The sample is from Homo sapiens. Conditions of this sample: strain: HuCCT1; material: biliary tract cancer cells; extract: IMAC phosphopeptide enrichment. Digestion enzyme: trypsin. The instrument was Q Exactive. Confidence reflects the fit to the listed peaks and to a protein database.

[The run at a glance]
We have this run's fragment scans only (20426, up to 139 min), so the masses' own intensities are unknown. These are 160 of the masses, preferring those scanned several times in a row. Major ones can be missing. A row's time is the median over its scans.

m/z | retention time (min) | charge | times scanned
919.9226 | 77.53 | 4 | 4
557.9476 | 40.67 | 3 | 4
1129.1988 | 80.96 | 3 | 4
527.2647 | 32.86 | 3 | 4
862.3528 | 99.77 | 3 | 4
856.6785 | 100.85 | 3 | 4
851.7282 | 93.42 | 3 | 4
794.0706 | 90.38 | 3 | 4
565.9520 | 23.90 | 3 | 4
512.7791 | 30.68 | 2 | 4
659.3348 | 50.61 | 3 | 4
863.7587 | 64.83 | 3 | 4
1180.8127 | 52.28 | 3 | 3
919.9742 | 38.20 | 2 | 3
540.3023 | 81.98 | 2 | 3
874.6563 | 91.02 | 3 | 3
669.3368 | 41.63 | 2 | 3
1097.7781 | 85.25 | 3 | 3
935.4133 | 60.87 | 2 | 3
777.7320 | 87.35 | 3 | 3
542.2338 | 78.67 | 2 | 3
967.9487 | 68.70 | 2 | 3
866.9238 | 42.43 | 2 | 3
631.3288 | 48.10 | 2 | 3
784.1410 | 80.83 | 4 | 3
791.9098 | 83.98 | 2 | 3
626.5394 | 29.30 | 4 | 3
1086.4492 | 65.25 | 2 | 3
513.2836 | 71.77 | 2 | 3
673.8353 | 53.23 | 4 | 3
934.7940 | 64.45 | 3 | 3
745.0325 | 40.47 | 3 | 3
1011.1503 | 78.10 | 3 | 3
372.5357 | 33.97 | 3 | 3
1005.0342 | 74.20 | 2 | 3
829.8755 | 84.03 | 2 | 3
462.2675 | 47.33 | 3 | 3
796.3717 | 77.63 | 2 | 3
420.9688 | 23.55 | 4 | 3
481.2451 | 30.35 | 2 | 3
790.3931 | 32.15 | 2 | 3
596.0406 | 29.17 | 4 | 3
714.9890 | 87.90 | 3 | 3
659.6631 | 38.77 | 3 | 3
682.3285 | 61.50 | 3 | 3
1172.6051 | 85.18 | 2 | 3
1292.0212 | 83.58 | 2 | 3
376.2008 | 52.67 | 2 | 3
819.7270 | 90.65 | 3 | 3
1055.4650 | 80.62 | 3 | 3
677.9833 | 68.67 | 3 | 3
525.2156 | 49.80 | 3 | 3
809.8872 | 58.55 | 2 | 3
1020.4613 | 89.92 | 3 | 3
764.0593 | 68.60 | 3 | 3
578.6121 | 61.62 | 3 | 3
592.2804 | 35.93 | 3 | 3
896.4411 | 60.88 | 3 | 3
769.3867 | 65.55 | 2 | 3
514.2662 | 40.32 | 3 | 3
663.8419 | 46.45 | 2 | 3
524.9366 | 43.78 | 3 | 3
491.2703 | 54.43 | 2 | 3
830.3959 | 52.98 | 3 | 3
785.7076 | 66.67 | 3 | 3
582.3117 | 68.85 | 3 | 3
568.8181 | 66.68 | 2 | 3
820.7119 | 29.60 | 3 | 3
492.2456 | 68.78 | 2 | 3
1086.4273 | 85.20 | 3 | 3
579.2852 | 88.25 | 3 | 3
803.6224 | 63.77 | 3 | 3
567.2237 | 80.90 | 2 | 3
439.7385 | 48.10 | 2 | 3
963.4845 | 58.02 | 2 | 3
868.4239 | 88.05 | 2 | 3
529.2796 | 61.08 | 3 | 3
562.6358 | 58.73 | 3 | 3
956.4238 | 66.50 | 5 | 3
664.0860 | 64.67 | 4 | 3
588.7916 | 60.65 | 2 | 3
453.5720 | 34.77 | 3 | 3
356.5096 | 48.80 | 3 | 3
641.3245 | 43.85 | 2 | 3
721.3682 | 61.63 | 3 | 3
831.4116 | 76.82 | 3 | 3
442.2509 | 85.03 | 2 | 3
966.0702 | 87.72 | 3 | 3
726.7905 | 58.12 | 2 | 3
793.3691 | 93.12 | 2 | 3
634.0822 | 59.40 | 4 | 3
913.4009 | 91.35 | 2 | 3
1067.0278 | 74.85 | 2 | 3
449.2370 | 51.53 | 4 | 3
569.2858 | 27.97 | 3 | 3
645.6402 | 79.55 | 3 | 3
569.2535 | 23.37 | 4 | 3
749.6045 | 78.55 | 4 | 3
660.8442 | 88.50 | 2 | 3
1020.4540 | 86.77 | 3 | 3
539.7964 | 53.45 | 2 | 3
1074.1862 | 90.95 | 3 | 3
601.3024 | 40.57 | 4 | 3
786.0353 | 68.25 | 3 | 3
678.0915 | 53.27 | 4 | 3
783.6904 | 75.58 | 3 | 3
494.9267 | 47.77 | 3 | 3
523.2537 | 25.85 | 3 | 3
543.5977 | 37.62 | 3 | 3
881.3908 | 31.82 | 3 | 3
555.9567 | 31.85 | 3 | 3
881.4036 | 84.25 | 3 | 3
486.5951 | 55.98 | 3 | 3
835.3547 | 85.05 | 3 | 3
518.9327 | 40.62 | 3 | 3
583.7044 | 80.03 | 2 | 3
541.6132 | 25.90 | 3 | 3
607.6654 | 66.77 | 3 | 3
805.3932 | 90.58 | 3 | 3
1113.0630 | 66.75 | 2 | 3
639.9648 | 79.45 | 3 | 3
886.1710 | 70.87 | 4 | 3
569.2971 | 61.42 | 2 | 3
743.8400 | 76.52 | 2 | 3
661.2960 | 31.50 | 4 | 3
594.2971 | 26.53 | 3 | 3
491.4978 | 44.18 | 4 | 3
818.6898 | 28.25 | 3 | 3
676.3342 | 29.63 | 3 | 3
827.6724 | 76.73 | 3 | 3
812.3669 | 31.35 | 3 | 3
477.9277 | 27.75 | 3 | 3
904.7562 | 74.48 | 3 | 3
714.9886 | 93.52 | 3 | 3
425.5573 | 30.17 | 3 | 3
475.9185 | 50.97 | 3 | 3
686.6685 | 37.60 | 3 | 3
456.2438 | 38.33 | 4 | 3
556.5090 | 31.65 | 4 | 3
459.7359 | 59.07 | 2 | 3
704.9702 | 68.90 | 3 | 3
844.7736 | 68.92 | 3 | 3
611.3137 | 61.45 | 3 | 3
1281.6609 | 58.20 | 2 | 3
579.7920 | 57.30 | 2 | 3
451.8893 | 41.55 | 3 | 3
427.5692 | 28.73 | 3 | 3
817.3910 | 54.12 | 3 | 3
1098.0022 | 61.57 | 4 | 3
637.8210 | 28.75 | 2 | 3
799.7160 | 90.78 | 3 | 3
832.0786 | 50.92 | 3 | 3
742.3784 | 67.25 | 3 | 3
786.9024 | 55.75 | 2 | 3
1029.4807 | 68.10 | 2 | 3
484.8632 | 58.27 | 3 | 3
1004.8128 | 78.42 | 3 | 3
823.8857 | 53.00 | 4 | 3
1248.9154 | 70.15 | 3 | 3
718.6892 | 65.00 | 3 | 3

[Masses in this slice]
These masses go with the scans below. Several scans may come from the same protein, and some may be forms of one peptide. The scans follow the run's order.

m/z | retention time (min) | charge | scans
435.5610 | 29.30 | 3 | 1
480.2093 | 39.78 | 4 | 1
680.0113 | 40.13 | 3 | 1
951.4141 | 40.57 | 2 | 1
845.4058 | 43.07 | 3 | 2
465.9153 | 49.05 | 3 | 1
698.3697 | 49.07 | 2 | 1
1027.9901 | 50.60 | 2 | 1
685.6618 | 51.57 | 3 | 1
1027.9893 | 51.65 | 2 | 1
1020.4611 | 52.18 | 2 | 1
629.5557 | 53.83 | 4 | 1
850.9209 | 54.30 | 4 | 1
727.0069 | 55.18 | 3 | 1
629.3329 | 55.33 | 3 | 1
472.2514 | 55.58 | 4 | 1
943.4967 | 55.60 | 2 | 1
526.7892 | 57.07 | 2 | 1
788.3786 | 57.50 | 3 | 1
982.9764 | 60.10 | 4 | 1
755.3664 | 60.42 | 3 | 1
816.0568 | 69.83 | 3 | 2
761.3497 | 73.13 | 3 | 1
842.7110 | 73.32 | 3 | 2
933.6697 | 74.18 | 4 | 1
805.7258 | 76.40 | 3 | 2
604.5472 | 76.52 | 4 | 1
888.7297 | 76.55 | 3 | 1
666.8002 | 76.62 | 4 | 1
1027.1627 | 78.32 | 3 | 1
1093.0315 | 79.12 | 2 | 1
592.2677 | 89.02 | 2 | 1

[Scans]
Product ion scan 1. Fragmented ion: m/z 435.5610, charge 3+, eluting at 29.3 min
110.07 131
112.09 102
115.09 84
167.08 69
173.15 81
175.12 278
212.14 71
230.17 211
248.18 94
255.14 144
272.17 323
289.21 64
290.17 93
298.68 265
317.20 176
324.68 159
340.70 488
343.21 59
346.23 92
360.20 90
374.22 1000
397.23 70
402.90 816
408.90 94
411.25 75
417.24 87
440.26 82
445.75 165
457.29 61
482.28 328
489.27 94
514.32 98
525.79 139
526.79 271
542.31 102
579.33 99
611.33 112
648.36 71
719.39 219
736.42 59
What each peak is: 175.12 [y1 +R], 272.17 [y2 +P], 411.25 [y7 2+], 317.20 [b1 +[TMT6plex]-S], 255.14 [y2-NH3], 648.36 [y6-NH3], 324.68 [y6-NH3 2+], 445.75 [y8-H3PO4 2+], 289.21 [a1], 402.90 [parent-H3PO4 3+], 112.09 [immonium R-NH3], 230.17 [intact tag]
Ranked matches:
* [TMT6plex]-SS[Phospho]RPAQPPR (90%)
From: Glycosylated lysosomal membrane protein (GLMP, Q8WWB7)

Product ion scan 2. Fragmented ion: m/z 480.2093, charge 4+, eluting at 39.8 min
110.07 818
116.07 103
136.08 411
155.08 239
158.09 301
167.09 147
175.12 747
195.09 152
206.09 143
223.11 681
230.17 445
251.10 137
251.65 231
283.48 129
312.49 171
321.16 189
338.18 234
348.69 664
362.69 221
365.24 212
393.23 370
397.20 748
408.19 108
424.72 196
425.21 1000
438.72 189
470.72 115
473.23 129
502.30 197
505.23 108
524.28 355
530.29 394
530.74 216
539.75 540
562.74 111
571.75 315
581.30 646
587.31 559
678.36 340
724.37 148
What each peak is: 175.12 [y1 +R], 338.18 [y2 +Y], 425.21 [y3 +S], 524.28 [y4 +V], 581.30 [y5 +G], 678.36 [y6 +P], 393.23 [b1 +[TMT6plex]-Y], 530.29 [b2 +H], 587.31 [b3 +G], 724.37 [b4 +H], 362.69 [b4 2+], 158.09 [y1-NH3], 321.16 [y2-NH3], 408.19 [y3-NH3], 505.23 [y9-H2O 2+], 470.72 [b6-H3PO4 2+], 571.75 [b8-H3PO4 2+], 365.24 [a1], 502.30 [a2], 155.08 [int. PG], 167.09 [int. HG-CO], 195.09 [int. HG], 223.11 [int. SY-CO], 251.10 [int. SY], 110.07 [immonium H], 136.08 [immonium Y], 230.17 [intact tag]
Ranked matches:
* [TMT6plex]-YHGHS[Phospho]M[Oxidation]SDPGVSYR (80%)
* [TMT6plex]-YHGHSM[Oxidation]S[Phospho]DPGVSYR (20%)
These differ only in where the modification sits.
From: Pyruvate dehydrogenase E1 component subunit alpha, somatic form, mitochondrial (PDHA1, P08559) (or a close relative)

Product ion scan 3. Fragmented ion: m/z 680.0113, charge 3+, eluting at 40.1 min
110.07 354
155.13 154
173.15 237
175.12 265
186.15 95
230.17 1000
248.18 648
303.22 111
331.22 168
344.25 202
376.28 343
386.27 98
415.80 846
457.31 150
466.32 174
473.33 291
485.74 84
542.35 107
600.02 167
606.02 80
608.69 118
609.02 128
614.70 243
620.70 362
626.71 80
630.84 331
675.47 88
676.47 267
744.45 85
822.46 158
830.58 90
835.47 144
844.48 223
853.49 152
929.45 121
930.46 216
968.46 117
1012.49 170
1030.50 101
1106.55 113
What each peak is: 376.28 [y1 +K[TMT6plex]], 830.58 [y3 +PK[TMT6plex]], 415.80 [y3 2+], 386.27 [b1 +[TMT6plex]-R], 457.31 [y4-H3PO4 2+], 929.45 [b6-H3PO4], 230.17 [intact tag]
Ranked matches:
* [TMT6plex]-RTS[Phospho]EEDT[Phospho]PK[TMT6plex]K[TMT6plex] (45%)
* [TMT6plex]-RT[Phospho]SEEDT[Phospho]PK[TMT6plex]K[TMT6plex] (40%)
These differ only in where the modification sits.
From: Inhibitor of growth protein 5 (ING5, Q8WYH8)

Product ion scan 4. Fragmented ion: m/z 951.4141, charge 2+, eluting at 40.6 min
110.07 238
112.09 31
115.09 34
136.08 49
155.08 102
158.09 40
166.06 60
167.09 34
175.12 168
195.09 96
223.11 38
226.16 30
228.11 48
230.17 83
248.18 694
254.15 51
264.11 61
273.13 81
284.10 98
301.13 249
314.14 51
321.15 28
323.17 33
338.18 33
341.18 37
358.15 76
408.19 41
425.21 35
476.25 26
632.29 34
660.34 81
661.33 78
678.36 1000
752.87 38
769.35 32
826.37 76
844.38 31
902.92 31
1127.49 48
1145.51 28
What each peak is: 175.12 [y1 +R], 338.18 [y2 +Y], 425.21 [y3 +S], 678.36 [y6 +PGV], 158.09 [y1-NH3], 321.15 [y2-NH3], 408.19 [y3-NH3], 660.34 [y6-H2O], 661.33 [y6-NH3], 155.08 [int. PG], 167.09 [int. HG-CO], 195.09 [int. HG], 254.15 [int. PGV], 341.18 [int. PGVS], 110.07 [immonium H], 112.09 [immonium R-NH3], 136.08 [immonium Y], 230.17 [intact tag]
Ranked matches:
* [TMT6plex]-YHGHS[Phospho]MSDPGVSYR (45%)
* [TMT6plex]-YHGHSMS[Phospho]DPGVSYR (45%)
These differ only in where the modification sits.
From: Pyruvate dehydrogenase E1 component subunit alpha, somatic form, mitochondrial (PDHA1, P08559) (or a close relative)

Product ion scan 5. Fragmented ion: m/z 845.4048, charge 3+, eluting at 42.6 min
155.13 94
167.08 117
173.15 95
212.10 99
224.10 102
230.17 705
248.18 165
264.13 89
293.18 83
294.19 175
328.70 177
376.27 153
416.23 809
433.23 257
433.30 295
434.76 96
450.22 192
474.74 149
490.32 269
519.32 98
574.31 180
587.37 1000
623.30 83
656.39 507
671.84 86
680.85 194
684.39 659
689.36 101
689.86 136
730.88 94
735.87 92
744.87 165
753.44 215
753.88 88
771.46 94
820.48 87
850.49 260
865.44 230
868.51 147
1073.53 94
What each peak is: 376.27 [y1 +K[TMT6plex]], 433.30 [y2 +G], 490.32 [y3 +G], 587.37 [y4 +P], 294.19 [y4 2+], 474.74 [y7 2+ +PPS[Phospho]], 680.85 [y11 2+], 416.23 [b2 +[TMT6plex]-AD], 656.39 [y5-H3PO4], 328.70 [y5-H3PO4 2+], 753.44 [y6-H3PO4], 850.49 [y7-H3PO4], 671.84 [y11-H2O 2+], 865.44 [b6-H3PO4], 433.23 [b6-H3PO4 2+], 744.87 [b12-H3PO4 2+], 212.10 [int. PN], 230.17 [intact tag]
Ranked matches:
* [TMT6plex]-ADHRSS[Phospho]PNVANQPPS[Phospho]PGGK[TMT6plex] (85%)
* [TMT6plex]-ADHRS[Phospho]SPNVANQPPS[Phospho]PGGK[TMT6plex] (10%)
These differ only in where the modification sits.
From: Afadin (AFDN, P55196)

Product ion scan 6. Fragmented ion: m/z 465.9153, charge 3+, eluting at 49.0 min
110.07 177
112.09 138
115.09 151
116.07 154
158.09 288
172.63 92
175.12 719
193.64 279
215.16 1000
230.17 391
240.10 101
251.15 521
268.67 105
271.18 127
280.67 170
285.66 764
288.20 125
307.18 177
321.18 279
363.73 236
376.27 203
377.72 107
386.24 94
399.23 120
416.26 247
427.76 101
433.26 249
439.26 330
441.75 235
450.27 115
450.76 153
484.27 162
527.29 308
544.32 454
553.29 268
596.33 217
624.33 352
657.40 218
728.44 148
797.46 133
What each peak is: 175.12 [y1 +R], 288.20 [y2 +L], 416.26 [y3 +Q], 544.32 [y4 +Q], 657.40 [y5 +L], 728.44 [y6 +A], 193.64 [b1 2+ +[TMT6plex]-R], 251.15 [b2 2+ +D], 158.09 [y1-NH3], 271.18 [y2-NH3], 399.23 [y3-NH3], 527.29 [y4-NH3], 797.46 [y7-H3PO4], 484.27 [b2-NH3], 285.66 [b3-H3PO4 2+], 321.18 [b4-H3PO4 2+], 377.72 [b5-H3PO4 2+], 441.75 [b6-H3PO4 2+], 433.26 [parent-H3PO4 3+], 112.09 [immonium R-NH3], 230.17 [intact tag]
Ranked matches:
* [TMT6plex]-RDS[Phospho]ALQQLR (99%)
From: Centrosomal protein of 85 kDa (CEP85, Q6P2H3)

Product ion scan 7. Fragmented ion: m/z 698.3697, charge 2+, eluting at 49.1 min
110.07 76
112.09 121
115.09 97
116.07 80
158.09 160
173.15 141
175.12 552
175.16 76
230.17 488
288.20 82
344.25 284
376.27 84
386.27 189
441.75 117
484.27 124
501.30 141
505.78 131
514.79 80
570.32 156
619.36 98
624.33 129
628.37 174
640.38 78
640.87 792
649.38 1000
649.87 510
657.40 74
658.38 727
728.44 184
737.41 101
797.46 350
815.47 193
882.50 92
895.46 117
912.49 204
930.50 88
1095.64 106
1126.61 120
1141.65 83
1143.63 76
Same neutral mass as scan 6, in a different charge state and at about the same time. The peaks in common include scan 6's y1, y2, y5 and y6.
What each peak is: 175.12 [y1 +R], 288.20 [y2 +L], 657.40 [y5 +LQQ], 728.44 [y6 +A], 386.27 [b1 +[TMT6plex]-R], 501.30 [b2 +D], 158.09 [y1-NH3], 640.38 [y5-NH3], 797.46 [y7-H3PO4], 912.49 [y8-H3PO4], 484.27 [b2-NH3], 570.32 [b3-H3PO4], 882.50 [b6-H3PO4], 441.75 [b6-H3PO4 2+], 505.78 [b7-H3PO4 2+], 649.38 [parent-H3PO4 2+], 112.09 [immonium R-NH3], 230.17 [intact tag]
Ranked matches:
* [TMT6plex]-RDS[Phospho]ALQQLR (99%)
From: Centrosomal protein of 85 kDa (CEP85, Q6P2H3)

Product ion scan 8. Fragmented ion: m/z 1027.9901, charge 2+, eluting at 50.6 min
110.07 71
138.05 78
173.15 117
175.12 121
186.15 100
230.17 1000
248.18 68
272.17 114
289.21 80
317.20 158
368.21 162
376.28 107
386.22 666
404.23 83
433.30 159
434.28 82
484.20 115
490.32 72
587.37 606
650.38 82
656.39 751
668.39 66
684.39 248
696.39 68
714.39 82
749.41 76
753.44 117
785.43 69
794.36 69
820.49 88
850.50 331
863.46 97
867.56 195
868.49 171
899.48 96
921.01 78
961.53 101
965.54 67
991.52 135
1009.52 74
Relative to scan 5, this peptide measures about 479.23 Da lighter. The peaks in common include that scan's y1, y2, y3 and y4.
What each peak is: 376.28 [y1 +K[TMT6plex]], 433.30 [y2 +G], 490.32 [y3 +G], 587.37 [y4 +P], 317.20 [b1 +[TMT6plex]-S], 484.20 [b2 +S[Phospho]], 794.36 [b5 +PNV], 656.39 [y5-H3PO4], 753.44 [y6-H3PO4], 850.50 [y7-H3PO4], 386.22 [b2-H3PO4], 696.39 [b5-H3PO4], 1009.52 [b8-H3PO4], 289.21 [a1], 230.17 [intact tag]
Ranked matches:
* [TMT6plex]-SS[Phospho]PNVANQPPS[Phospho]PGGK[TMT6plex] (99%)
From: Afadin (AFDN, P55196)

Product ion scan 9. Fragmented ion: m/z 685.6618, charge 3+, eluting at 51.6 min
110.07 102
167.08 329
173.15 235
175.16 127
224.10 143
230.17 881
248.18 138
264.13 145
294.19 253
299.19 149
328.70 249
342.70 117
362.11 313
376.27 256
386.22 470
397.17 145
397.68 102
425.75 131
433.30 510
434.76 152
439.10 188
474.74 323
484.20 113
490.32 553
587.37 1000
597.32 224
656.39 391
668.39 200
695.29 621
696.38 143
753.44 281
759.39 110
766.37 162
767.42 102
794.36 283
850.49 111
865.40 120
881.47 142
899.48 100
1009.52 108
The same neutral mass as scan 8, in a different charge state. A modification may sit on another residue here, which would move the fragments between the two sites. Shared peaks include scan 8's b2, b5, y1, y2, y3 and y4.
What each peak is: 376.27 [y1 +K[TMT6plex]], 433.30 [y2 +G], 490.32 [y3 +G], 587.37 [y4 +P], 294.19 [y4 2+], 474.74 [y7 2+ +PPS[Phospho]], 397.17 [b1 +[TMT6plex]-S[Phospho]], 484.20 [b2 +S], 695.29 [b4 +PN], 794.36 [b5 +V], 865.40 [b6 +A], 656.39 [y5-H3PO4], 328.70 [y5-H3PO4 2+], 753.44 [y6-H3PO4], 850.49 [y7-H3PO4], 425.75 [y7-H3PO4 2+], 386.22 [b2-H3PO4], 597.32 [b4-H3PO4], 696.38 [b5-H3PO4], 767.42 [b6-H3PO4], 881.47 [b7-H3PO4], 1009.52 [b8-H3PO4], 766.37 [a5], 362.11 [int. PPS[Phospho]], 230.17 [intact tag]
Ranked matches:
* [TMT6plex]-S[Phospho]SPNVANQPPS[Phospho]PGGK[TMT6plex] (75%)
* [TMT6plex]-SS[Phospho]PNVANQPPS[Phospho]PGGK[TMT6plex] (20%)
These differ only in where the modification sits.
From: Afadin (AFDN, P55196)

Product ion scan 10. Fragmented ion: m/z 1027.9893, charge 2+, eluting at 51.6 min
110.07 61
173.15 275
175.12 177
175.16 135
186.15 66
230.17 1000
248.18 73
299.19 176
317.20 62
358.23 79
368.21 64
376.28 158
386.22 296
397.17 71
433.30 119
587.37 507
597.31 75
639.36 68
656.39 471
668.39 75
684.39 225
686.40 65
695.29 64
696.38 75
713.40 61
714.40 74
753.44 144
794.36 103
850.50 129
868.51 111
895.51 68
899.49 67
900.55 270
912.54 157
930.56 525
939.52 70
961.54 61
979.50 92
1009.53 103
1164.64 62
Same precursor as scan 8. The peaks in common include scan 8's b1, b5, y1, y2 and y4.
What each peak is: 376.28 [y1 +K[TMT6plex]], 433.30 [y2 +G], 587.37 [y4 +PG], 317.20 [b1 +[TMT6plex]-S], 695.29 [b4 +S[Phospho]PN], 794.36 [b5 +V], 656.39 [y5-H3PO4], 753.44 [y6-H3PO4], 850.50 [y7-H3PO4], 386.22 [b2-H3PO4], 597.31 [b4-H3PO4], 696.38 [b5-H3PO4], 1009.53 [b8-H3PO4], 230.17 [intact tag]
Ranked matches:
* [TMT6plex]-SS[Phospho]PNVANQPPS[Phospho]PGGK[TMT6plex] (60%)
* [TMT6plex]-S[Phospho]SPNVANQPPS[Phospho]PGGK[TMT6plex] (40%)
These differ only in where the modification sits.
From: Afadin (AFDN, P55196)

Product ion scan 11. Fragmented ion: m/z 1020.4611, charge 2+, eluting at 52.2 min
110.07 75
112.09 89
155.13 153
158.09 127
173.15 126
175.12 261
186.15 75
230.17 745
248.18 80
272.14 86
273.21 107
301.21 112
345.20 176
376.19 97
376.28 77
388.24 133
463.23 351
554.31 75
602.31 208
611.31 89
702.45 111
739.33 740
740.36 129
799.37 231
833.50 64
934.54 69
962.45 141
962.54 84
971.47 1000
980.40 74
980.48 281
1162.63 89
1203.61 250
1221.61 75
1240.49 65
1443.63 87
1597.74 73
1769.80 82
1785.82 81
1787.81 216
What each peak is: 175.12 [y1 +R], 376.19 [y4 +SGG], 463.23 [y5 +S], 739.33 [y7 +FE], 345.20 [b1 +[TMT6plex]-D], 702.45 [b2 +K[TMT6plex]], 833.50 [b3 +M], 962.54 [b4 +E], 158.09 [y1-NH3], 272.14 [y3-NH3], 980.40 [y10-H3PO4], 1240.49 [y12-H3PO4], 1597.74 [y13-H3PO4], 799.37 [y13-H3PO4 2+], 1203.61 [b7-H3PO4], 602.31 [b7-H3PO4 2+], 740.36 [b9-H3PO4 2+], 934.54 [a4], 971.47 [parent-H3PO4 2+], 112.09 [immonium R-NH3], 230.17 [intact tag]
Ranked matches:
* [TMT6plex]-DK[TMT6plex]MEGS[Phospho]DFESSGGR (99%)
From: Inhibitor of growth protein 5 (ING5, Q8WYH8)

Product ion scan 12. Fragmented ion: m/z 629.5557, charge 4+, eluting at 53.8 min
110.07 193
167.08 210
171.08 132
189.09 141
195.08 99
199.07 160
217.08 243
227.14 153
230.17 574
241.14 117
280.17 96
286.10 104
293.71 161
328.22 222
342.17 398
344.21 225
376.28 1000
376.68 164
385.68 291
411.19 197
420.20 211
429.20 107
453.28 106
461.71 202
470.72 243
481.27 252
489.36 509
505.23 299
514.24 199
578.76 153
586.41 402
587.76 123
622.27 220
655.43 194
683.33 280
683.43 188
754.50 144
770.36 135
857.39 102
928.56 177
What each peak is: 376.28 [y1 +K[TMT6plex]], 489.36 [y2 +L], 586.41 [y3 +P], 293.71 [y3 2+], 344.21 [b1 +[TMT6plex]-N], 481.27 [b2 +H], 241.14 [b2 2+], 683.33 [b4 +SD], 342.17 [b4 2+], 770.36 [b5 +S], 385.68 [b5 2+], 857.39 [b6 +S], 429.20 [b6 2+], 587.76 [b9 2+ +TSE], 655.43 [y4-H3PO4], 328.22 [y4-H3PO4 2+], 754.50 [y5-H3PO4], 928.56 [y7-H3PO4], 376.68 [b5-H2O 2+], 420.20 [b6-H2O 2+], 470.72 [b7-H2O 2+], 514.24 [b8-H2O 2+], 578.76 [b9-H2O 2+], 622.27 [b10-H2O 2+], 453.28 [a2], 171.08 [int. ST-H2O], 189.09 [int. ST], 199.07 [int. SE-H2O], 217.08 [int. SE], 110.07 [immonium H], 230.17 [intact tag]
Ranked matches:
* [TMT6plex]-NHSDSSTSESEVSSVS[Phospho]PLK[TMT6plex] (95%)
From: Serine/threonine-protein phosphatase 4 regulatory subunit 2 (PPP4R2, Q9NY27)

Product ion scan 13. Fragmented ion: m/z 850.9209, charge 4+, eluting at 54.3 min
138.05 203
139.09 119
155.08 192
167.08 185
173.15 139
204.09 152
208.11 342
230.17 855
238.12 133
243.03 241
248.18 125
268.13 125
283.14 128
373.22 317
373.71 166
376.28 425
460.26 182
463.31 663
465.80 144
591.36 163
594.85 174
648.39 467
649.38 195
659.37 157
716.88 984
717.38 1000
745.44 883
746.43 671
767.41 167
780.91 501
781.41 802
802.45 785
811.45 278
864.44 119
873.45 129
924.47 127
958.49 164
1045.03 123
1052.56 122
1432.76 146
What each peak is: none made
Ranked matches: none found

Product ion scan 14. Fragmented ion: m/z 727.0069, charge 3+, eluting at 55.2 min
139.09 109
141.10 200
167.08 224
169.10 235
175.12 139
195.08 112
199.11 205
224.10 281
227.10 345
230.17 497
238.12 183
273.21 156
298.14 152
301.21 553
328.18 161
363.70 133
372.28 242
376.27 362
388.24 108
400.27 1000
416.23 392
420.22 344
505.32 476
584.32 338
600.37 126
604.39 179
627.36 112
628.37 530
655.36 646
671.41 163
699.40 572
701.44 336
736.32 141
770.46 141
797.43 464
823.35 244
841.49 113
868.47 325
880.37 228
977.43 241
What each peak is: 175.12 [y1 +R], 420.22 [y4 +SSA], 736.32 [y7 +SND], 823.35 [y8 +S], 880.37 [y9 +G], 977.43 [y10 +P], 301.21 [b1 +[TMT6plex]-A], 400.27 [b2 +V], 628.37 [b4 +PM], 699.40 [b5 +A], 273.21 [a1], 372.28 [a2], 600.37 [a4], 671.41 [a5], 230.17 [intact tag]
Ranked matches:
* [TMT6plex]-AVPMAPAPAS[Phospho]PGSSNDSSAR (99%)
From: Microtubule-associated protein 1S (MAP1S, Q66K74)

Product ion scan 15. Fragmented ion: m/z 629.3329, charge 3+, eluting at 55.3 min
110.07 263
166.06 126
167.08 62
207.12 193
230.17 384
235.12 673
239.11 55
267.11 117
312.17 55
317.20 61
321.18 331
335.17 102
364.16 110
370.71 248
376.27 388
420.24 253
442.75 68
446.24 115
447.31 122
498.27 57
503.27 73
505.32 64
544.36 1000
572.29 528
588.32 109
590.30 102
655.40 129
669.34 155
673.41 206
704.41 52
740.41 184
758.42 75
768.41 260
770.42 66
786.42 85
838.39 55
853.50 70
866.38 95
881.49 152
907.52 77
What each peak is: 376.27 [y1 +K[TMT6plex]], 447.31 [y2 +A], 544.36 [y3 +P], 673.41 [y4 +E], 907.52 [y6 +PH], 317.20 [b1 +[TMT6plex]-S], 446.24 [b2 +E], 503.27 [b3 +G], 866.38 [b6 +S[Phospho]PV], 655.40 [y4-H2O], 572.29 [b4-H3PO4], 669.34 [b5-H3PO4], 768.41 [b6-H3PO4], 881.49 [b7-H3PO4], 838.39 [a6], 207.12 [int. PH-CO], 235.12 [int. PH], 239.11 [int. HE-CO], 267.11 [int. HE], 364.16 [int. PHE], 110.07 [immonium H], 230.17 [intact tag]
Ranked matches:
* [TMT6plex]-SEGS[Phospho]PVLPHEPAK[TMT6plex] (99%)
From: TRAF2 and NCK-interacting protein kinase (TNIK, Q9UKE5)

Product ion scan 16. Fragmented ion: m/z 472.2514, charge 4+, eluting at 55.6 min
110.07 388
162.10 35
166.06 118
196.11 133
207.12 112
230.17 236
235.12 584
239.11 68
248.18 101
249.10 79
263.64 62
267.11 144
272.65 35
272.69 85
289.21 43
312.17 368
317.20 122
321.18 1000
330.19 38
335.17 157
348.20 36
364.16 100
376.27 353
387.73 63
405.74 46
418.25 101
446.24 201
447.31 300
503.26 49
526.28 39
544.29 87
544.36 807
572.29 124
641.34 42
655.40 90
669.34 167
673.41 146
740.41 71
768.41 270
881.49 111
Same neutral mass as scan 15, in a different charge state and at about the same time. Shared peaks include that scan's b1, b2, b3, y1, y2, y3 and y4.
What each peak is: 376.27 [y1 +K[TMT6plex]], 447.31 [y2 +A], 544.36 [y3 +P], 272.69 [y3 2+], 673.41 [y4 +E], 405.74 [y5 2+ +H], 317.20 [b1 +[TMT6plex]-S], 446.24 [b2 +E], 503.26 [b3 +G], 655.40 [y4-H2O], 572.29 [b4-H3PO4], 669.34 [b5-H3PO4], 768.41 [b6-H3PO4], 881.49 [b7-H3PO4], 289.21 [a1], 418.25 [a2], 207.12 [int. PH-CO], 235.12 [int. PH], 239.11 [int. HE-CO], 249.10 [int. HE-H2O], 267.11 [int. HE], 348.20 [int. LPH], 364.16 [int. PHE], 110.07 [immonium H], 230.17 [intact tag]
Ranked matches:
* [TMT6plex]-SEGS[Phospho]PVLPHEPAK[TMT6plex] (99%)
From: TRAF2 and NCK-interacting protein kinase (TNIK, Q9UKE5)

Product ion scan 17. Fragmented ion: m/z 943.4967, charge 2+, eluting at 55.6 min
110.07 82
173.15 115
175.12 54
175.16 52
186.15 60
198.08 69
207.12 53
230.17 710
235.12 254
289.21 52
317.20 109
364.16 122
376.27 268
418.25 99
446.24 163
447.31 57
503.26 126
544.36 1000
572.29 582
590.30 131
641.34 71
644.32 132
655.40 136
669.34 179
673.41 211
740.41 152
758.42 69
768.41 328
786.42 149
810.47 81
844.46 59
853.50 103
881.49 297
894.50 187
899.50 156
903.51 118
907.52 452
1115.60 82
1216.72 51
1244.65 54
The same neutral mass as scan 15, in a different charge state and at about the same time. Recurring here: that scan's b1, b2, b3, y1, y2, y3, y4 and y6.
What each peak is: 376.27 [y1 +K[TMT6plex]], 447.31 [y2 +A], 544.36 [y3 +P], 673.41 [y4 +E], 810.47 [y5 +H], 907.52 [y6 +P], 1216.72 [y9 +PVL], 317.20 [b1 +[TMT6plex]-S], 446.24 [b2 +E], 503.26 [b3 +G], 655.40 [y4-H2O], 572.29 [b4-H3PO4], 669.34 [b5-H3PO4], 768.41 [b6-H3PO4], 881.49 [b7-H3PO4], 1115.60 [b9-H3PO4], 1244.65 [b10-H3PO4], 289.21 [a1], 418.25 [a2], 894.50 [parent-H3PO4 2+], 207.12 [int. PH-CO], 235.12 [int. PH], 364.16 [int. PHE], 110.07 [immonium H], 230.17 [intact tag]
Ranked matches:
* [TMT6plex]-SEGS[Phospho]PVLPHEPAK[TMT6plex] (99%)
From: TRAF2 and NCK-interacting protein kinase (TNIK, Q9UKE5)

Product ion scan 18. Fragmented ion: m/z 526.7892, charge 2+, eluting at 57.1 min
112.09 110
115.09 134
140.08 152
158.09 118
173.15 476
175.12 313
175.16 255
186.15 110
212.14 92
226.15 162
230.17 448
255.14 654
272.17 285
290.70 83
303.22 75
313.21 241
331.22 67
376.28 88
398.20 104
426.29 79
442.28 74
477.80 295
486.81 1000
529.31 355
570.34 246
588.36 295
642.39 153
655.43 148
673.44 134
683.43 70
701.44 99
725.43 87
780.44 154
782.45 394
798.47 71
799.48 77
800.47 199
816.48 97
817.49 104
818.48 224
What each peak is: 175.12 [y1 +R], 272.17 [y2 +P], 442.28 [y4 +GI], 529.31 [y5 +S], 642.39 [y6 +I], 158.09 [y1-NH3], 255.14 [y2-NH3], 426.29 [b2-H3PO4], 570.34 [b4-H3PO4], 683.43 [b5-H3PO4], 477.80 [parent-H3PO4 2+], 112.09 [immonium R-NH3], 230.17 [intact tag]
Ranked matches:
* [TMT6plex]-T[Phospho]ISGIPR (98%)
From: Actin remodeling regulator NHS (NHS, Q6T4R5)

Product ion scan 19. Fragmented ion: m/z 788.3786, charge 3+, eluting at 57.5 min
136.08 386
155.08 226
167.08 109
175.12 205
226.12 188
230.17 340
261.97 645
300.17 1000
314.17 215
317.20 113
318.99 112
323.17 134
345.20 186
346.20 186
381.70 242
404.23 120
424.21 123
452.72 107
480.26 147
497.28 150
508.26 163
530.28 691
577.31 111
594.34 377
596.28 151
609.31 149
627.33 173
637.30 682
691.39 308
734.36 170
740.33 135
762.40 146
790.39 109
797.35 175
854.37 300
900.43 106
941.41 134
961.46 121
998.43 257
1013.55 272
What each peak is: 175.12 [y1 +R], 497.28 [y4 +PPQ], 594.34 [y5 +P], 691.39 [y6 +P], 346.20 [y6 2+], 1013.55 [y10], 345.20 [b1 +[TMT6plex]-D], 508.26 [b2 +Y], 637.30 [b3 +E], 734.36 [b4 +P], 577.31 [y5-NH3], 900.43 [b6-H3PO4], 317.20 [a1], 480.26 [a2], 609.31 [a3], 155.08 [int. PG], 226.12 [int. PQ], 323.17 [int. PPQ], 136.08 [immonium Y], 230.17 [intact tag]
Ranked matches:
* [TMT6plex]-DYEPPS[Phospho]PSPAPGAPPPPPQR (60%)
* [TMT6plex]-DYEPPSPS[Phospho]PAPGAPPPPPQR (40%)
These differ only in where the modification sits.
From: Afadin (AFDN, P55196)

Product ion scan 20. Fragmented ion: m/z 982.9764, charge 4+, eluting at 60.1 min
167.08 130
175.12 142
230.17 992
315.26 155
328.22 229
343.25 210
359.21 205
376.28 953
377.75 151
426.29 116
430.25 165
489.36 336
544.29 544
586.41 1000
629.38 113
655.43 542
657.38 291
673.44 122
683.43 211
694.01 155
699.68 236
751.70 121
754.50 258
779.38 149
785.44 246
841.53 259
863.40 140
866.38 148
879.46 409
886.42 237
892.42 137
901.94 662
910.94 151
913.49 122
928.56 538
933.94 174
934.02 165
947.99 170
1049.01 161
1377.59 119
What each peak is: 376.28 [y1 +K[TMT6plex]], 489.36 [y2 +L], 586.41 [y3 +P], 779.38 [y12 2+], 359.21 [b1 +[TMT6plex]-E], 430.25 [b2 +A], 544.29 [b3 +N], 657.38 [b4 +L], 785.44 [b5 +Q], 913.49 [b6 +Q], 655.43 [y4-H3PO4], 328.22 [y4-H3PO4 2+], 754.50 [y5-H3PO4], 377.75 [y5-H3PO4 2+], 841.53 [y6-H3PO4], 928.56 [y7-H3PO4], 629.38 [a4], 230.17 [intact tag]
Ranked matches:
* [TMT6plex]-EANLQQNEEK[TMT6plex]NHSDSSTSESEVSSVS[Phospho]PLK[TMT6plex] via the M+1 peak (99%)
From: Serine/threonine-protein phosphatase 4 regulatory subunit 2 (PPP4R2, Q9NY27)

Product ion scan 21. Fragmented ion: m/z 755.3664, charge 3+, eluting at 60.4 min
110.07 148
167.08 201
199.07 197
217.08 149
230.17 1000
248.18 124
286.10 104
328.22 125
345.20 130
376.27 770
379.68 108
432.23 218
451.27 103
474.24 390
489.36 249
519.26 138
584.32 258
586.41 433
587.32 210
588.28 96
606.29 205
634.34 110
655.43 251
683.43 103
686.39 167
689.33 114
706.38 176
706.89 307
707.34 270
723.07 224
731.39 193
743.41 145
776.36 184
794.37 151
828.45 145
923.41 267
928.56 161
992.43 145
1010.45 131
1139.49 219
Compared with scan 12, this peptide measures about 251.12 Da lighter. Shared peaks include scan 12's y1, y2 and y3. Shifted by that mass: scan 12's b6 to 606.29 (b4 here).
What each peak is: 376.27 [y1 +K[TMT6plex]], 489.36 [y2 +L], 586.41 [y3 +P], 432.23 [b2 +[TMT6plex]-SD], 519.26 [b3 +S], 606.29 [b4 +S], 707.34 [b5 +T], 794.37 [b6 +S], 923.41 [b7 +E], 1010.45 [b8 +S], 1139.49 [b9 +E], 655.43 [y4-H3PO4], 328.22 [y4-H3PO4 2+], 928.56 [y7-H3PO4], 588.28 [b4-H2O], 689.33 [b5-H2O], 776.36 [b6-H2O], 992.43 [b8-H2O], 199.07 [int. SE-H2O], 217.08 [int. SE], 230.17 [intact tag]
Ranked matches:
* [TMT6plex]-SDSSTSESEVSSVS[Phospho]PLK[TMT6plex] (98%)
From: Serine/threonine-protein phosphatase 4 regulatory subunit 2 (PPP4R2, Q9NY27)

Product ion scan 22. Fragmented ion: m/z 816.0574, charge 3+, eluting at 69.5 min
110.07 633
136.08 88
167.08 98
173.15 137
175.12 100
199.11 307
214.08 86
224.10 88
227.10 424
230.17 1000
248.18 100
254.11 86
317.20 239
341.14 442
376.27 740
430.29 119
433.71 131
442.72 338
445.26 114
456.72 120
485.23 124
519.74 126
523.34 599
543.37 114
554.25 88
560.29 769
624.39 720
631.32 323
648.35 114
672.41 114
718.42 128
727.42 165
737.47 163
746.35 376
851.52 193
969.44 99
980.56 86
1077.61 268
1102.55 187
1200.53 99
What each peak is: 376.27 [y1 +K[TMT6plex]], 523.34 [y2 +F], 624.39 [y3 +T], 737.47 [y4 +L], 851.52 [y5 +N], 980.56 [y6 +E], 1077.61 [y7 +P], 317.20 [b1 +[TMT6plex]-S], 445.26 [b2 +Q], 560.29 [b3 +D], 631.32 [b4 +A], 746.35 [b5 +D], 969.44 [b8-H3PO4], 1200.53 [b11-H3PO4], 199.11 [int. PE-CO], 227.10 [int. PE], 341.14 [int. PEN], 230.17 [intact tag]
Ranked matches:
* [TMT6plex]-SQDADS[Phospho]PGSSGAPENLTFK[TMT6plex] (99%)
From: Afadin (AFDN, P55196)

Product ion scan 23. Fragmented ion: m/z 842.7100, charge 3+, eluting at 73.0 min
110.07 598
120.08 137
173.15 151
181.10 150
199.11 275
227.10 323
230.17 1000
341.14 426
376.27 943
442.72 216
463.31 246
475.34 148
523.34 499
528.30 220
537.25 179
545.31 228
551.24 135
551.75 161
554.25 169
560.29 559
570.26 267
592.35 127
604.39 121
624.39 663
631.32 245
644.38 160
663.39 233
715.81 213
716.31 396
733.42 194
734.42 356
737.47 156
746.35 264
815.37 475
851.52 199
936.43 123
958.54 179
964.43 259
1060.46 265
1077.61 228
Against scan 22, the neutral mass is about 79.96 Da heavier. The peaks in common include scan 22's b4, b5, y1, y2, y3, y4, y5 and y7.
What each peak is: 376.27 [y1 +K[TMT6plex]], 523.34 [y2 +F], 624.39 [y3 +T], 737.47 [y4 +L], 851.52 [y5 +N], 1077.61 [y7 +PE], 560.29 [b3 +[TMT6plex]-SQD], 631.32 [b4 +A], 746.35 [b5 +D], 815.37 [b6-H3PO4], 341.14 [int. PEN], 120.08 [immonium F], 230.17 [intact tag]
Ranked matches:
* [TMT6plex]-SQDADS[Phospho]PGS[Phospho]SGAPENLTFK[TMT6plex] (50%)
* [TMT6plex]-SQDADS[Phospho]PGSS[Phospho]GAPENLTFK[TMT6plex] (45%)
These differ only in where the modification sits.
From: Afadin (AFDN, P55196)

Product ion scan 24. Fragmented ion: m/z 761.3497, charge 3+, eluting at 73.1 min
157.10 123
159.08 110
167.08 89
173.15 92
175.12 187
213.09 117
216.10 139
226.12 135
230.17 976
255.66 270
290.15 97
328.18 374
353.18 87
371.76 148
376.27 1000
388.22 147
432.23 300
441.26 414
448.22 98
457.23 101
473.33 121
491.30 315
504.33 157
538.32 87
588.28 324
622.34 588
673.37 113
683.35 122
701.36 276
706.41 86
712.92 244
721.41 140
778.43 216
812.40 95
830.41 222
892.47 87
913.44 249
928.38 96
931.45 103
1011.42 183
What each peak is: 376.27 [y1 +K[TMT6plex]], 491.30 [y2 +D], 622.34 [y3 +M], 721.41 [y4 +V], 778.43 [y5 +G], 432.23 [b2 +[TMT6plex]-SD], 928.38 [b6], 588.28 [b4-H3PO4], 701.36 [b5-H3PO4], 830.41 [b6-H3PO4], 931.45 [b7-H3PO4], 1011.42 [b7-H2O], 157.10 [int. GV], 159.08 [int. TG], 216.10 [int. NT], 230.17 [intact tag]
Ranked matches:
* [TMT6plex]-SDSS[Phospho]LETMENTGVMDK[TMT6plex] (65%)
* [TMT6plex]-SDS[Phospho]SLETMENTGVMDK[TMT6plex] (30%)
These differ only in where the modification sits.
From: Phosphatidylinositide phosphatase SAC2 (INPP5F, Q9Y2H2)

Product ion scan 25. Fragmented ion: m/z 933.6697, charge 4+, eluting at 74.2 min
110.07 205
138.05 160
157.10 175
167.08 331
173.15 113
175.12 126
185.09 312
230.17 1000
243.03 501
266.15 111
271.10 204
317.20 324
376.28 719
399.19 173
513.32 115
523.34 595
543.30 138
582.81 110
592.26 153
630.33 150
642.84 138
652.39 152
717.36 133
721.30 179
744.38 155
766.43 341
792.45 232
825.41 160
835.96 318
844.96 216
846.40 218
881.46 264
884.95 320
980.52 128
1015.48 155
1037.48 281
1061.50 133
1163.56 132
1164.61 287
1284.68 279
What each peak is: 376.28 [y1 +K[TMT6plex]], 523.34 [y2 +F], 652.39 [y3 +E], 766.43 [y4 +N], 881.46 [y5 +D], 980.52 [y6 +V], 1164.61 [y8 +PS], 582.81 [y8 2+], 317.20 [b1 +[TMT6plex]-S], 543.30 [b3 +PE], 630.33 [b4 +S], 717.36 [b5 +S], 846.40 [b6 +E], 1061.50 [b8 +SQ], 399.19 [int. PSVD], 230.17 [intact tag]
Ranked matches:
* [TMT6plex]-SPESSESQTS[Phospho]QSESRATT[Phospho]PSLPSVDNEFK[TMT6plex] via the M+1 peak (10%)
* [TMT6plex]-SPESSESQTSQSES[Phospho]RATT[Phospho]PSLPSVDNEFK[TMT6plex] via the M+1 peak (10%)
* [TMT6plex]-SPESSESQTSQS[Phospho]ESRATT[Phospho]PSLPSVDNEFK[TMT6plex] via the M+1 peak (10%)
* [TMT6plex]-SPESSESQTSQSESRATT[Phospho]PS[Phospho]LPSVDNEFK[TMT6plex] via the M+1 peak (5%)
These differ only in where the modification sits.
From: Actin remodeling regulator NHS (NHS, Q6T4R5), if the peptide is right

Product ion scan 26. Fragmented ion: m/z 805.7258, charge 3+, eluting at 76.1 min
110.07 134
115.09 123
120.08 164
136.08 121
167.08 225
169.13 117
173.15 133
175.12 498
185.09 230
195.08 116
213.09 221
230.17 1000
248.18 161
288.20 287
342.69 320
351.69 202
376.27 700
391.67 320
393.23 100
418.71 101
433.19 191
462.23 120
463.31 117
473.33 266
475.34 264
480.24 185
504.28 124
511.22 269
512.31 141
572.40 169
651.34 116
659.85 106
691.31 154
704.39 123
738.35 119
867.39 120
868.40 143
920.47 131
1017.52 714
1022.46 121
What each peak is: 175.12 [y1 +R], 288.20 [y2 +L], 504.28 [y4 +SE], 704.39 [y6 +SL], 920.47 [y8 +DT], 1017.52 [y9 +P], 391.67 [b5 2+], 512.31 [b3-H3PO4], 342.69 [b5-H3PO4 2+], 433.19 [b6-H2O 2+], 480.24 [b8-H3PO4 2+], 691.31 [b11-NH3 2+], 230.17 [intact tag]
Ranked matches:
* [TMT6plex]-RGS[Phospho]GDTSSLIDPDTSLSELR (65%)
* [TMT6plex]-RGSGDTSS[Phospho]LIDPDTSLSELR (10%)
* [TMT6plex]-RGSGDT[Phospho]SSLIDPDTSLSELR (5%)
* [TMT6plex]-RGSGDTS[Phospho]SLIDPDTSLSELR (5%)
These differ only in where the modification sits.
From: Leucine-rich repeat flightless-interacting protein 2 (LRRFIP2, Q9Y608)

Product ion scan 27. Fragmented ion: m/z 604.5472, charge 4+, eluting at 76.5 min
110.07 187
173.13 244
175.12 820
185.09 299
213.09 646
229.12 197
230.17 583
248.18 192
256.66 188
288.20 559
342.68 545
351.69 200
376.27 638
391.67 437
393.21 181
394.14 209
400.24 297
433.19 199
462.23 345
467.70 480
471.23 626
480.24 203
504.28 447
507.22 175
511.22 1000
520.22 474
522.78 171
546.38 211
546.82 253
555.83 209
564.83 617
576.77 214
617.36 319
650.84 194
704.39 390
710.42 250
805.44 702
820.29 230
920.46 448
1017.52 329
What each peak is: 175.12 [y1 +R], 288.20 [y2 +L], 504.28 [y4 +SE], 617.36 [y5 +L], 704.39 [y6 +S], 805.44 [y7 +T], 920.46 [y8 +D], 1017.52 [y9 +P], 391.67 [b5 2+], 256.66 [b3-H3PO4 2+], 342.68 [b5-H3PO4 2+], 393.21 [b6-H3PO4 2+], 433.19 [b6-H2O 2+], 480.24 [b8-H3PO4 2+], 520.22 [b8-H2O 2+], 576.77 [b9-H2O 2+], 650.84 [b11-H3PO4 2+], 185.09 [int. DP-CO], 213.09 [int. DP], 229.12 [int. ID], 230.17 [intact tag]
Ranked matches:
* [TMT6plex]-RGS[Phospho]GDTSSLIDPDTSLSELR (98%)
From: Leucine-rich repeat flightless-interacting protein 2 (LRRFIP2, Q9Y608)

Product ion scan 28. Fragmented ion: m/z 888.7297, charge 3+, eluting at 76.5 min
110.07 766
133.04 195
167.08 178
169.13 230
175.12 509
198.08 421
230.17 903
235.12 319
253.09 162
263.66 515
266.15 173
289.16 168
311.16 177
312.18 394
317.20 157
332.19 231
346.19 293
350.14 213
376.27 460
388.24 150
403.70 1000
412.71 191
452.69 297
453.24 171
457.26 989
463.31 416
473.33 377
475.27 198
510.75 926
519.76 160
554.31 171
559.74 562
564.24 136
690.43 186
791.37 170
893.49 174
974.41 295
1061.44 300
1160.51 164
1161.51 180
What each peak is: 175.12 [y1 +R], 312.18 [y2 +H], 974.41 [y7], 1061.44 [y8 +S], 1160.51 [y9 +V], 317.20 [b1 +[TMT6plex]-S], 388.24 [b2 +A], 452.69 [b6 2+], 559.74 [b8 2+ +VD], 457.26 [b3-H3PO4], 554.31 [b4-H3PO4], 346.19 [b5-H3PO4 2+], 403.70 [b6-H3PO4 2+], 453.24 [b7-H3PO4 2+], 510.75 [b8-H3PO4 2+], 235.12 [int. PH], 253.09 [int. HD], 350.14 [int. PHD], 564.24 [int. PHDVD], 110.07 [immonium H], 133.04 [immonium C(cam)], 230.17 [intact tag], 1161.51 [y9 iso1]
Ranked matches:
* [TMT6plex]-SAS[Phospho]PHDVDLC[Carbamidomethyl]LVSPC[Carbamidomethyl]EFEHR (99%)
From: Microtubule-associated protein 1S (MAP1S, Q66K74)

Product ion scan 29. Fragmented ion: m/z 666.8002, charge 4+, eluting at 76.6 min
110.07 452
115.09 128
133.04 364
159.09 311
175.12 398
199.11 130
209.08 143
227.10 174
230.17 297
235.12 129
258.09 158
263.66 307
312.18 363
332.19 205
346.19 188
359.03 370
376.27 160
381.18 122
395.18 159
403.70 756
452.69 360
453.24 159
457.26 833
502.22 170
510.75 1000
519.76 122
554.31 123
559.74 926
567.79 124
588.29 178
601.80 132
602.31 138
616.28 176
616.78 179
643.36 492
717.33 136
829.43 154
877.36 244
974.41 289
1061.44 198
The same neutral mass as scan 28, in a different charge state and at about the same time. Recurring here: scan 28's b6 2+, b8 2+, y1, y2, y7 and y8.
What each peak is: 175.12 [y1 +R], 312.18 [y2 +H], 588.29 [y4 +FE], 717.33 [y5 +E], 877.36 [y6 +C[Carbamidomethyl]], 974.41 [y7 +P], 1061.44 [y8 +S], 395.18 [b5 2+], 452.69 [b6 2+ +D], 502.22 [b7 2+ +V], 559.74 [b8 2+ +D], 616.28 [b9 2+ +L], 457.26 [b3-H3PO4], 554.31 [b4-H3PO4], 346.19 [b5-H3PO4 2+], 403.70 [b6-H3PO4 2+], 453.24 [b7-H3PO4 2+], 510.75 [b8-H3PO4 2+], 235.12 [int. PH], 258.09 [int. PC[Carbamidomethyl]], 110.07 [immonium H], 133.04 [immonium C(cam)], 230.17 [intact tag], 616.78 [b9 2+ iso1]
Ranked matches:
* [TMT6plex]-SAS[Phospho]PHDVDLC[Carbamidomethyl]LVSPC[Carbamidomethyl]EFEHR (80%)
* [TMT6plex]-S[Phospho]ASPHDVDLC[Carbamidomethyl]LVSPC[Carbamidomethyl]EFEHR (20%)
These differ only in where the modification sits.
From: Microtubule-associated protein 1S (MAP1S, Q66K74)

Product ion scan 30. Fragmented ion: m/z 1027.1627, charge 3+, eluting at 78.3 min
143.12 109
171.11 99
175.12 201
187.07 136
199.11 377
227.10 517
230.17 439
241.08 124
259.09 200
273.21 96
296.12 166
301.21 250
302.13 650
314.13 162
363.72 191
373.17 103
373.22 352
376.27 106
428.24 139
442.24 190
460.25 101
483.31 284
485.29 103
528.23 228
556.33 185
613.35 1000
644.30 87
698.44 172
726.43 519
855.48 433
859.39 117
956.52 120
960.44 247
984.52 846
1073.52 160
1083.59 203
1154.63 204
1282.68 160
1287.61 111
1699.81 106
What each peak is: 175.12 [y1 +R], 373.22 [y3 +PT], 301.21 [b1 +[TMT6plex]-A], 485.29 [b3 +PS], 556.33 [b4 +A], 613.35 [b5 +G], 726.43 [b6 +L], 855.48 [b7 +E], 984.52 [b8 +E], 1083.59 [b9 +V], 1154.63 [b10 +A], 1282.68 [b11 +Q], 442.24 [y4-H3PO4], 644.30 [y6-H3PO4], 859.39 [y8-H3PO4], 960.44 [y9-H3PO4], 1073.52 [y10-H3PO4], 1287.61 [y12-H3PO4], 1699.81 [y16-H3PO4], 273.21 [a1], 698.44 [a6], 956.52 [a8], 143.12 [int. GL-CO], 171.11 [int. GL], 199.11 [int. PT], 227.10 [int. PE], 241.08 [int. EE-H2O], 259.09 [int. EE], 296.12 [int. PES-H2O], 302.13 [int. SVD], 314.13 [int. PES], 528.23 [int. PESVD], 230.17 [intact tag]
Ranked matches:
* [TMT6plex]-APSAGLEEVAQPESVDVITSQSDS[Phospho]PTR (85%)
* [TMT6plex]-APSAGLEEVAQPESVDVITSQS[Phospho]DSPTR (15%)
These differ only in where the modification sits.
From: Actin remodeling regulator NHS (NHS, Q6T4R5)

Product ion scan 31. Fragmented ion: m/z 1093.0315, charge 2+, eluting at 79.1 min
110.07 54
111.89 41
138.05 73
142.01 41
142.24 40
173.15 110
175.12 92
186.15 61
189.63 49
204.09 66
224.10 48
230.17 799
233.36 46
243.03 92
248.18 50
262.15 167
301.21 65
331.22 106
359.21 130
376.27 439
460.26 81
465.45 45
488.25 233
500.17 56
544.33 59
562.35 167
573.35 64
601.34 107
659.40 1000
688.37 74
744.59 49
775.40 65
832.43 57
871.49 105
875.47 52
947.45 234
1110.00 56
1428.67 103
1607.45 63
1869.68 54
What each peak is: 376.27 [y1 +K[TMT6plex]], 562.35 [y2 +W], 659.40 [y3 +P], 871.49 [y5 +PD], 359.21 [b1 +[TMT6plex]-E], 488.25 [b2 +E], 601.34 [b3 +L], 688.37 [b4 +S], 775.40 [b5 +S], 832.43 [b6 +G], 947.45 [b7 +D], 1428.67 [b12-H3PO4], 331.22 [a1], 460.26 [a2], 573.35 [a3], 230.17 [intact tag]
Ranked matches:
* [TMT6plex]-EELSSGDSLS[Phospho]PDPWK[TMT6plex] (60%)
* [TMT6plex]-EELSSGDS[Phospho]LSPDPWK[TMT6plex] (35%)
These differ only in where the modification sits.
From: Afadin (AFDN, P55196)

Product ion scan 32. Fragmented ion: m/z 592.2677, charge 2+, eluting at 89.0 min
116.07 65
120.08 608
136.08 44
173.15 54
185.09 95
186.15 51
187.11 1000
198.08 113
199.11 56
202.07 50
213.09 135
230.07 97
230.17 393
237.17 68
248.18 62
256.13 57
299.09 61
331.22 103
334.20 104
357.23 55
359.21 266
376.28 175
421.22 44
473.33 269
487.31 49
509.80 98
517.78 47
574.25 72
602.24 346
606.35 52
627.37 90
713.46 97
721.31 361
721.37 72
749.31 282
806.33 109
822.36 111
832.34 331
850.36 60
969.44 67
What each peak is: 187.11 [y2 +PA], 359.21 [b1 +[TMT6plex]-E], 602.24 [b2 +Y[Phospho]], 749.31 [b3 +F], 850.36 [b4 +T], 832.34 [b4-H2O], 331.22 [a1], 574.25 [a2], 721.31 [a3], 822.36 [a4], 120.08 [immonium F], 136.08 [immonium Y], 230.17 [intact tag]
Ranked matches:
* [TMT6plex]-EY[Phospho]FTFPA (98%)
From: Afadin (AFDN, P55196)

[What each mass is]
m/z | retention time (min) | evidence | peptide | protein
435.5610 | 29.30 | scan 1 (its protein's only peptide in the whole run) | [TMT6plex]-SS[Phospho]RPAQPPR | GLMP (rests on one peptide)
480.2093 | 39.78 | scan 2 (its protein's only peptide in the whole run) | [TMT6plex]-YHGHS[Phospho]M[Oxidation]SDPGVSYR (site uncertain) | PDHA1 (or a close relative) (rests on one peptide)
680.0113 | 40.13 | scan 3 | [TMT6plex]-RTS[Phospho]EEDT[Phospho]PK[TMT6plex]K[TMT6plex] (site uncertain) | ING5
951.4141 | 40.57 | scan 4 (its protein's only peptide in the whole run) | [TMT6plex]-YHGHS[Phospho]MSDPGVSYR (site uncertain) | PDHA1 (or a close relative) (rests on one peptide)
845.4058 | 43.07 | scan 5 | [TMT6plex]-ADHRSS[Phospho]PNVANQPPS[Phospho]PGGK[TMT6plex] (site uncertain) | AFDN
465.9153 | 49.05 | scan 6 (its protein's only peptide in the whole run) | [TMT6plex]-RDS[Phospho]ALQQLR | CEP85 (rests on one peptide)
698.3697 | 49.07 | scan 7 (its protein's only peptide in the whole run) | [TMT6plex]-RDS[Phospho]ALQQLR | CEP85 (rests on one peptide)
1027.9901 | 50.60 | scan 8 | [TMT6plex]-SS[Phospho]PNVANQPPS[Phospho]PGGK[TMT6plex] | AFDN
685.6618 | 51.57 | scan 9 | [TMT6plex]-S[Phospho]SPNVANQPPS[Phospho]PGGK[TMT6plex] (site uncertain) | AFDN
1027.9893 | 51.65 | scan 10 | [TMT6plex]-SS[Phospho]PNVANQPPS[Phospho]PGGK[TMT6plex] (site uncertain) | AFDN
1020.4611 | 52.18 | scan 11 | [TMT6plex]-DK[TMT6plex]MEGS[Phospho]DFESSGGR | ING5
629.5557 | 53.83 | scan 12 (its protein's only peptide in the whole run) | [TMT6plex]-NHSDSSTSESEVSSVS[Phospho]PLK[TMT6plex] | PPP4R2 (rests on one peptide)
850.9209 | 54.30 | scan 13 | unlabelled | -
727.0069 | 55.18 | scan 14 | [TMT6plex]-AVPMAPAPAS[Phospho]PGSSNDSSAR | MAP1S
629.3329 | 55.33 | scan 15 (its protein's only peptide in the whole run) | [TMT6plex]-SEGS[Phospho]PVLPHEPAK[TMT6plex] | TNIK (rests on one peptide)
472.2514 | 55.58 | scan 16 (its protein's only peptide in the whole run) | [TMT6plex]-SEGS[Phospho]PVLPHEPAK[TMT6plex] | TNIK (rests on one peptide)
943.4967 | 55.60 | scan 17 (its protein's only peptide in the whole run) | [TMT6plex]-SEGS[Phospho]PVLPHEPAK[TMT6plex] | TNIK (rests on one peptide)
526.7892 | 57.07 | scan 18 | [TMT6plex]-T[Phospho]ISGIPR | NHS
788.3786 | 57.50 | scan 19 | [TMT6plex]-DYEPPS[Phospho]PSPAPGAPPPPPQR (site uncertain) | AFDN
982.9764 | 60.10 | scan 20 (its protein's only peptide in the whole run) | [TMT6plex]-EANLQQNEEK[TMT6plex]NHSDSSTSESEVSSVS[Phospho]PLK[TMT6plex] via the M+1 peak | PPP4R2 (rests on one peptide)
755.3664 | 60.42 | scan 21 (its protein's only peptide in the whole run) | [TMT6plex]-SDSSTSESEVSSVS[Phospho]PLK[TMT6plex] | PPP4R2 (rests on one peptide)
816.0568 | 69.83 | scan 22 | [TMT6plex]-SQDADS[Phospho]PGSSGAPENLTFK[TMT6plex] | AFDN
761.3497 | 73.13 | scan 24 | [TMT6plex]-SDSS[Phospho]LETMENTGVMDK[TMT6plex] (site uncertain) | INPP5F
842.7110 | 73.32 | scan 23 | [TMT6plex]-SQDADS[Phospho]PGS[Phospho]SGAPENLTFK[TMT6plex] (site uncertain) | AFDN
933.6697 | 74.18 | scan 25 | [TMT6plex]-SPESSESQTS[Phospho]QSESRATT[Phospho]PSLPSVDNEFK[TMT6plex] via the M+1 peak (only a guess) | NHS, if the peptide is right
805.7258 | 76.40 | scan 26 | [TMT6plex]-RGS[Phospho]GDTSSLIDPDTSLSELR (site uncertain) | LRRFIP2
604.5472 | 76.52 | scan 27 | [TMT6plex]-RGS[Phospho]GDTSSLIDPDTSLSELR | LRRFIP2
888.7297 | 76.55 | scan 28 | [TMT6plex]-SAS[Phospho]PHDVDLC[Carbamidomethyl]LVSPC[Carbamidomethyl]EFEHR | MAP1S
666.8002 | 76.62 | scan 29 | [TMT6plex]-SAS[Phospho]PHDVDLC[Carbamidomethyl]LVSPC[Carbamidomethyl]EFEHR (site uncertain) | MAP1S
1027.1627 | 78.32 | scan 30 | [TMT6plex]-APSAGLEEVAQPESVDVITSQSDS[Phospho]PTR (site uncertain) | NHS
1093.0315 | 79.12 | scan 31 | [TMT6plex]-EELSSGDSLS[Phospho]PDPWK[TMT6plex] (site uncertain) | AFDN
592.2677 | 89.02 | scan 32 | [TMT6plex]-EY[Phospho]FTFPA | AFDN

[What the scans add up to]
- Scans 3 and 11: 2 peptides of Inhibitor of growth protein 5 (ING5, Q8WYH8). These scans cover residues 113-126 and 146-155 of its 240 residues.
- Scans 5, 8, 9, 10, 19, 22, 23, 31 and 32: 6 peptides of Afadin (AFDN, P55196). These scans cover residues 1168-1186, 1229-1235, 1503-1517, 1691-1710 and 1774-1792 of its 1824 residues.
- Scans 12, 20 and 21: 3 peptides of Serine/threonine-protein phosphatase 4 regulatory subunit 2 (PPP4R2, Q9NY27). These scans cover residues 201-229 of its 417 residues.
- Scans 14, 28 and 29: 2 peptides of Microtubule-associated protein 1S (MAP1S, Q66K74). These scans cover residues 729-748 and 750-769 of its 1059 residues.
- Scans 18 and 30: 2 peptides of Actin remodeling regulator NHS (NHS, Q6T4R5). These scans cover residues 401-407 and 1306-1332 of its 1651 residues. Scan 25 may belong here too.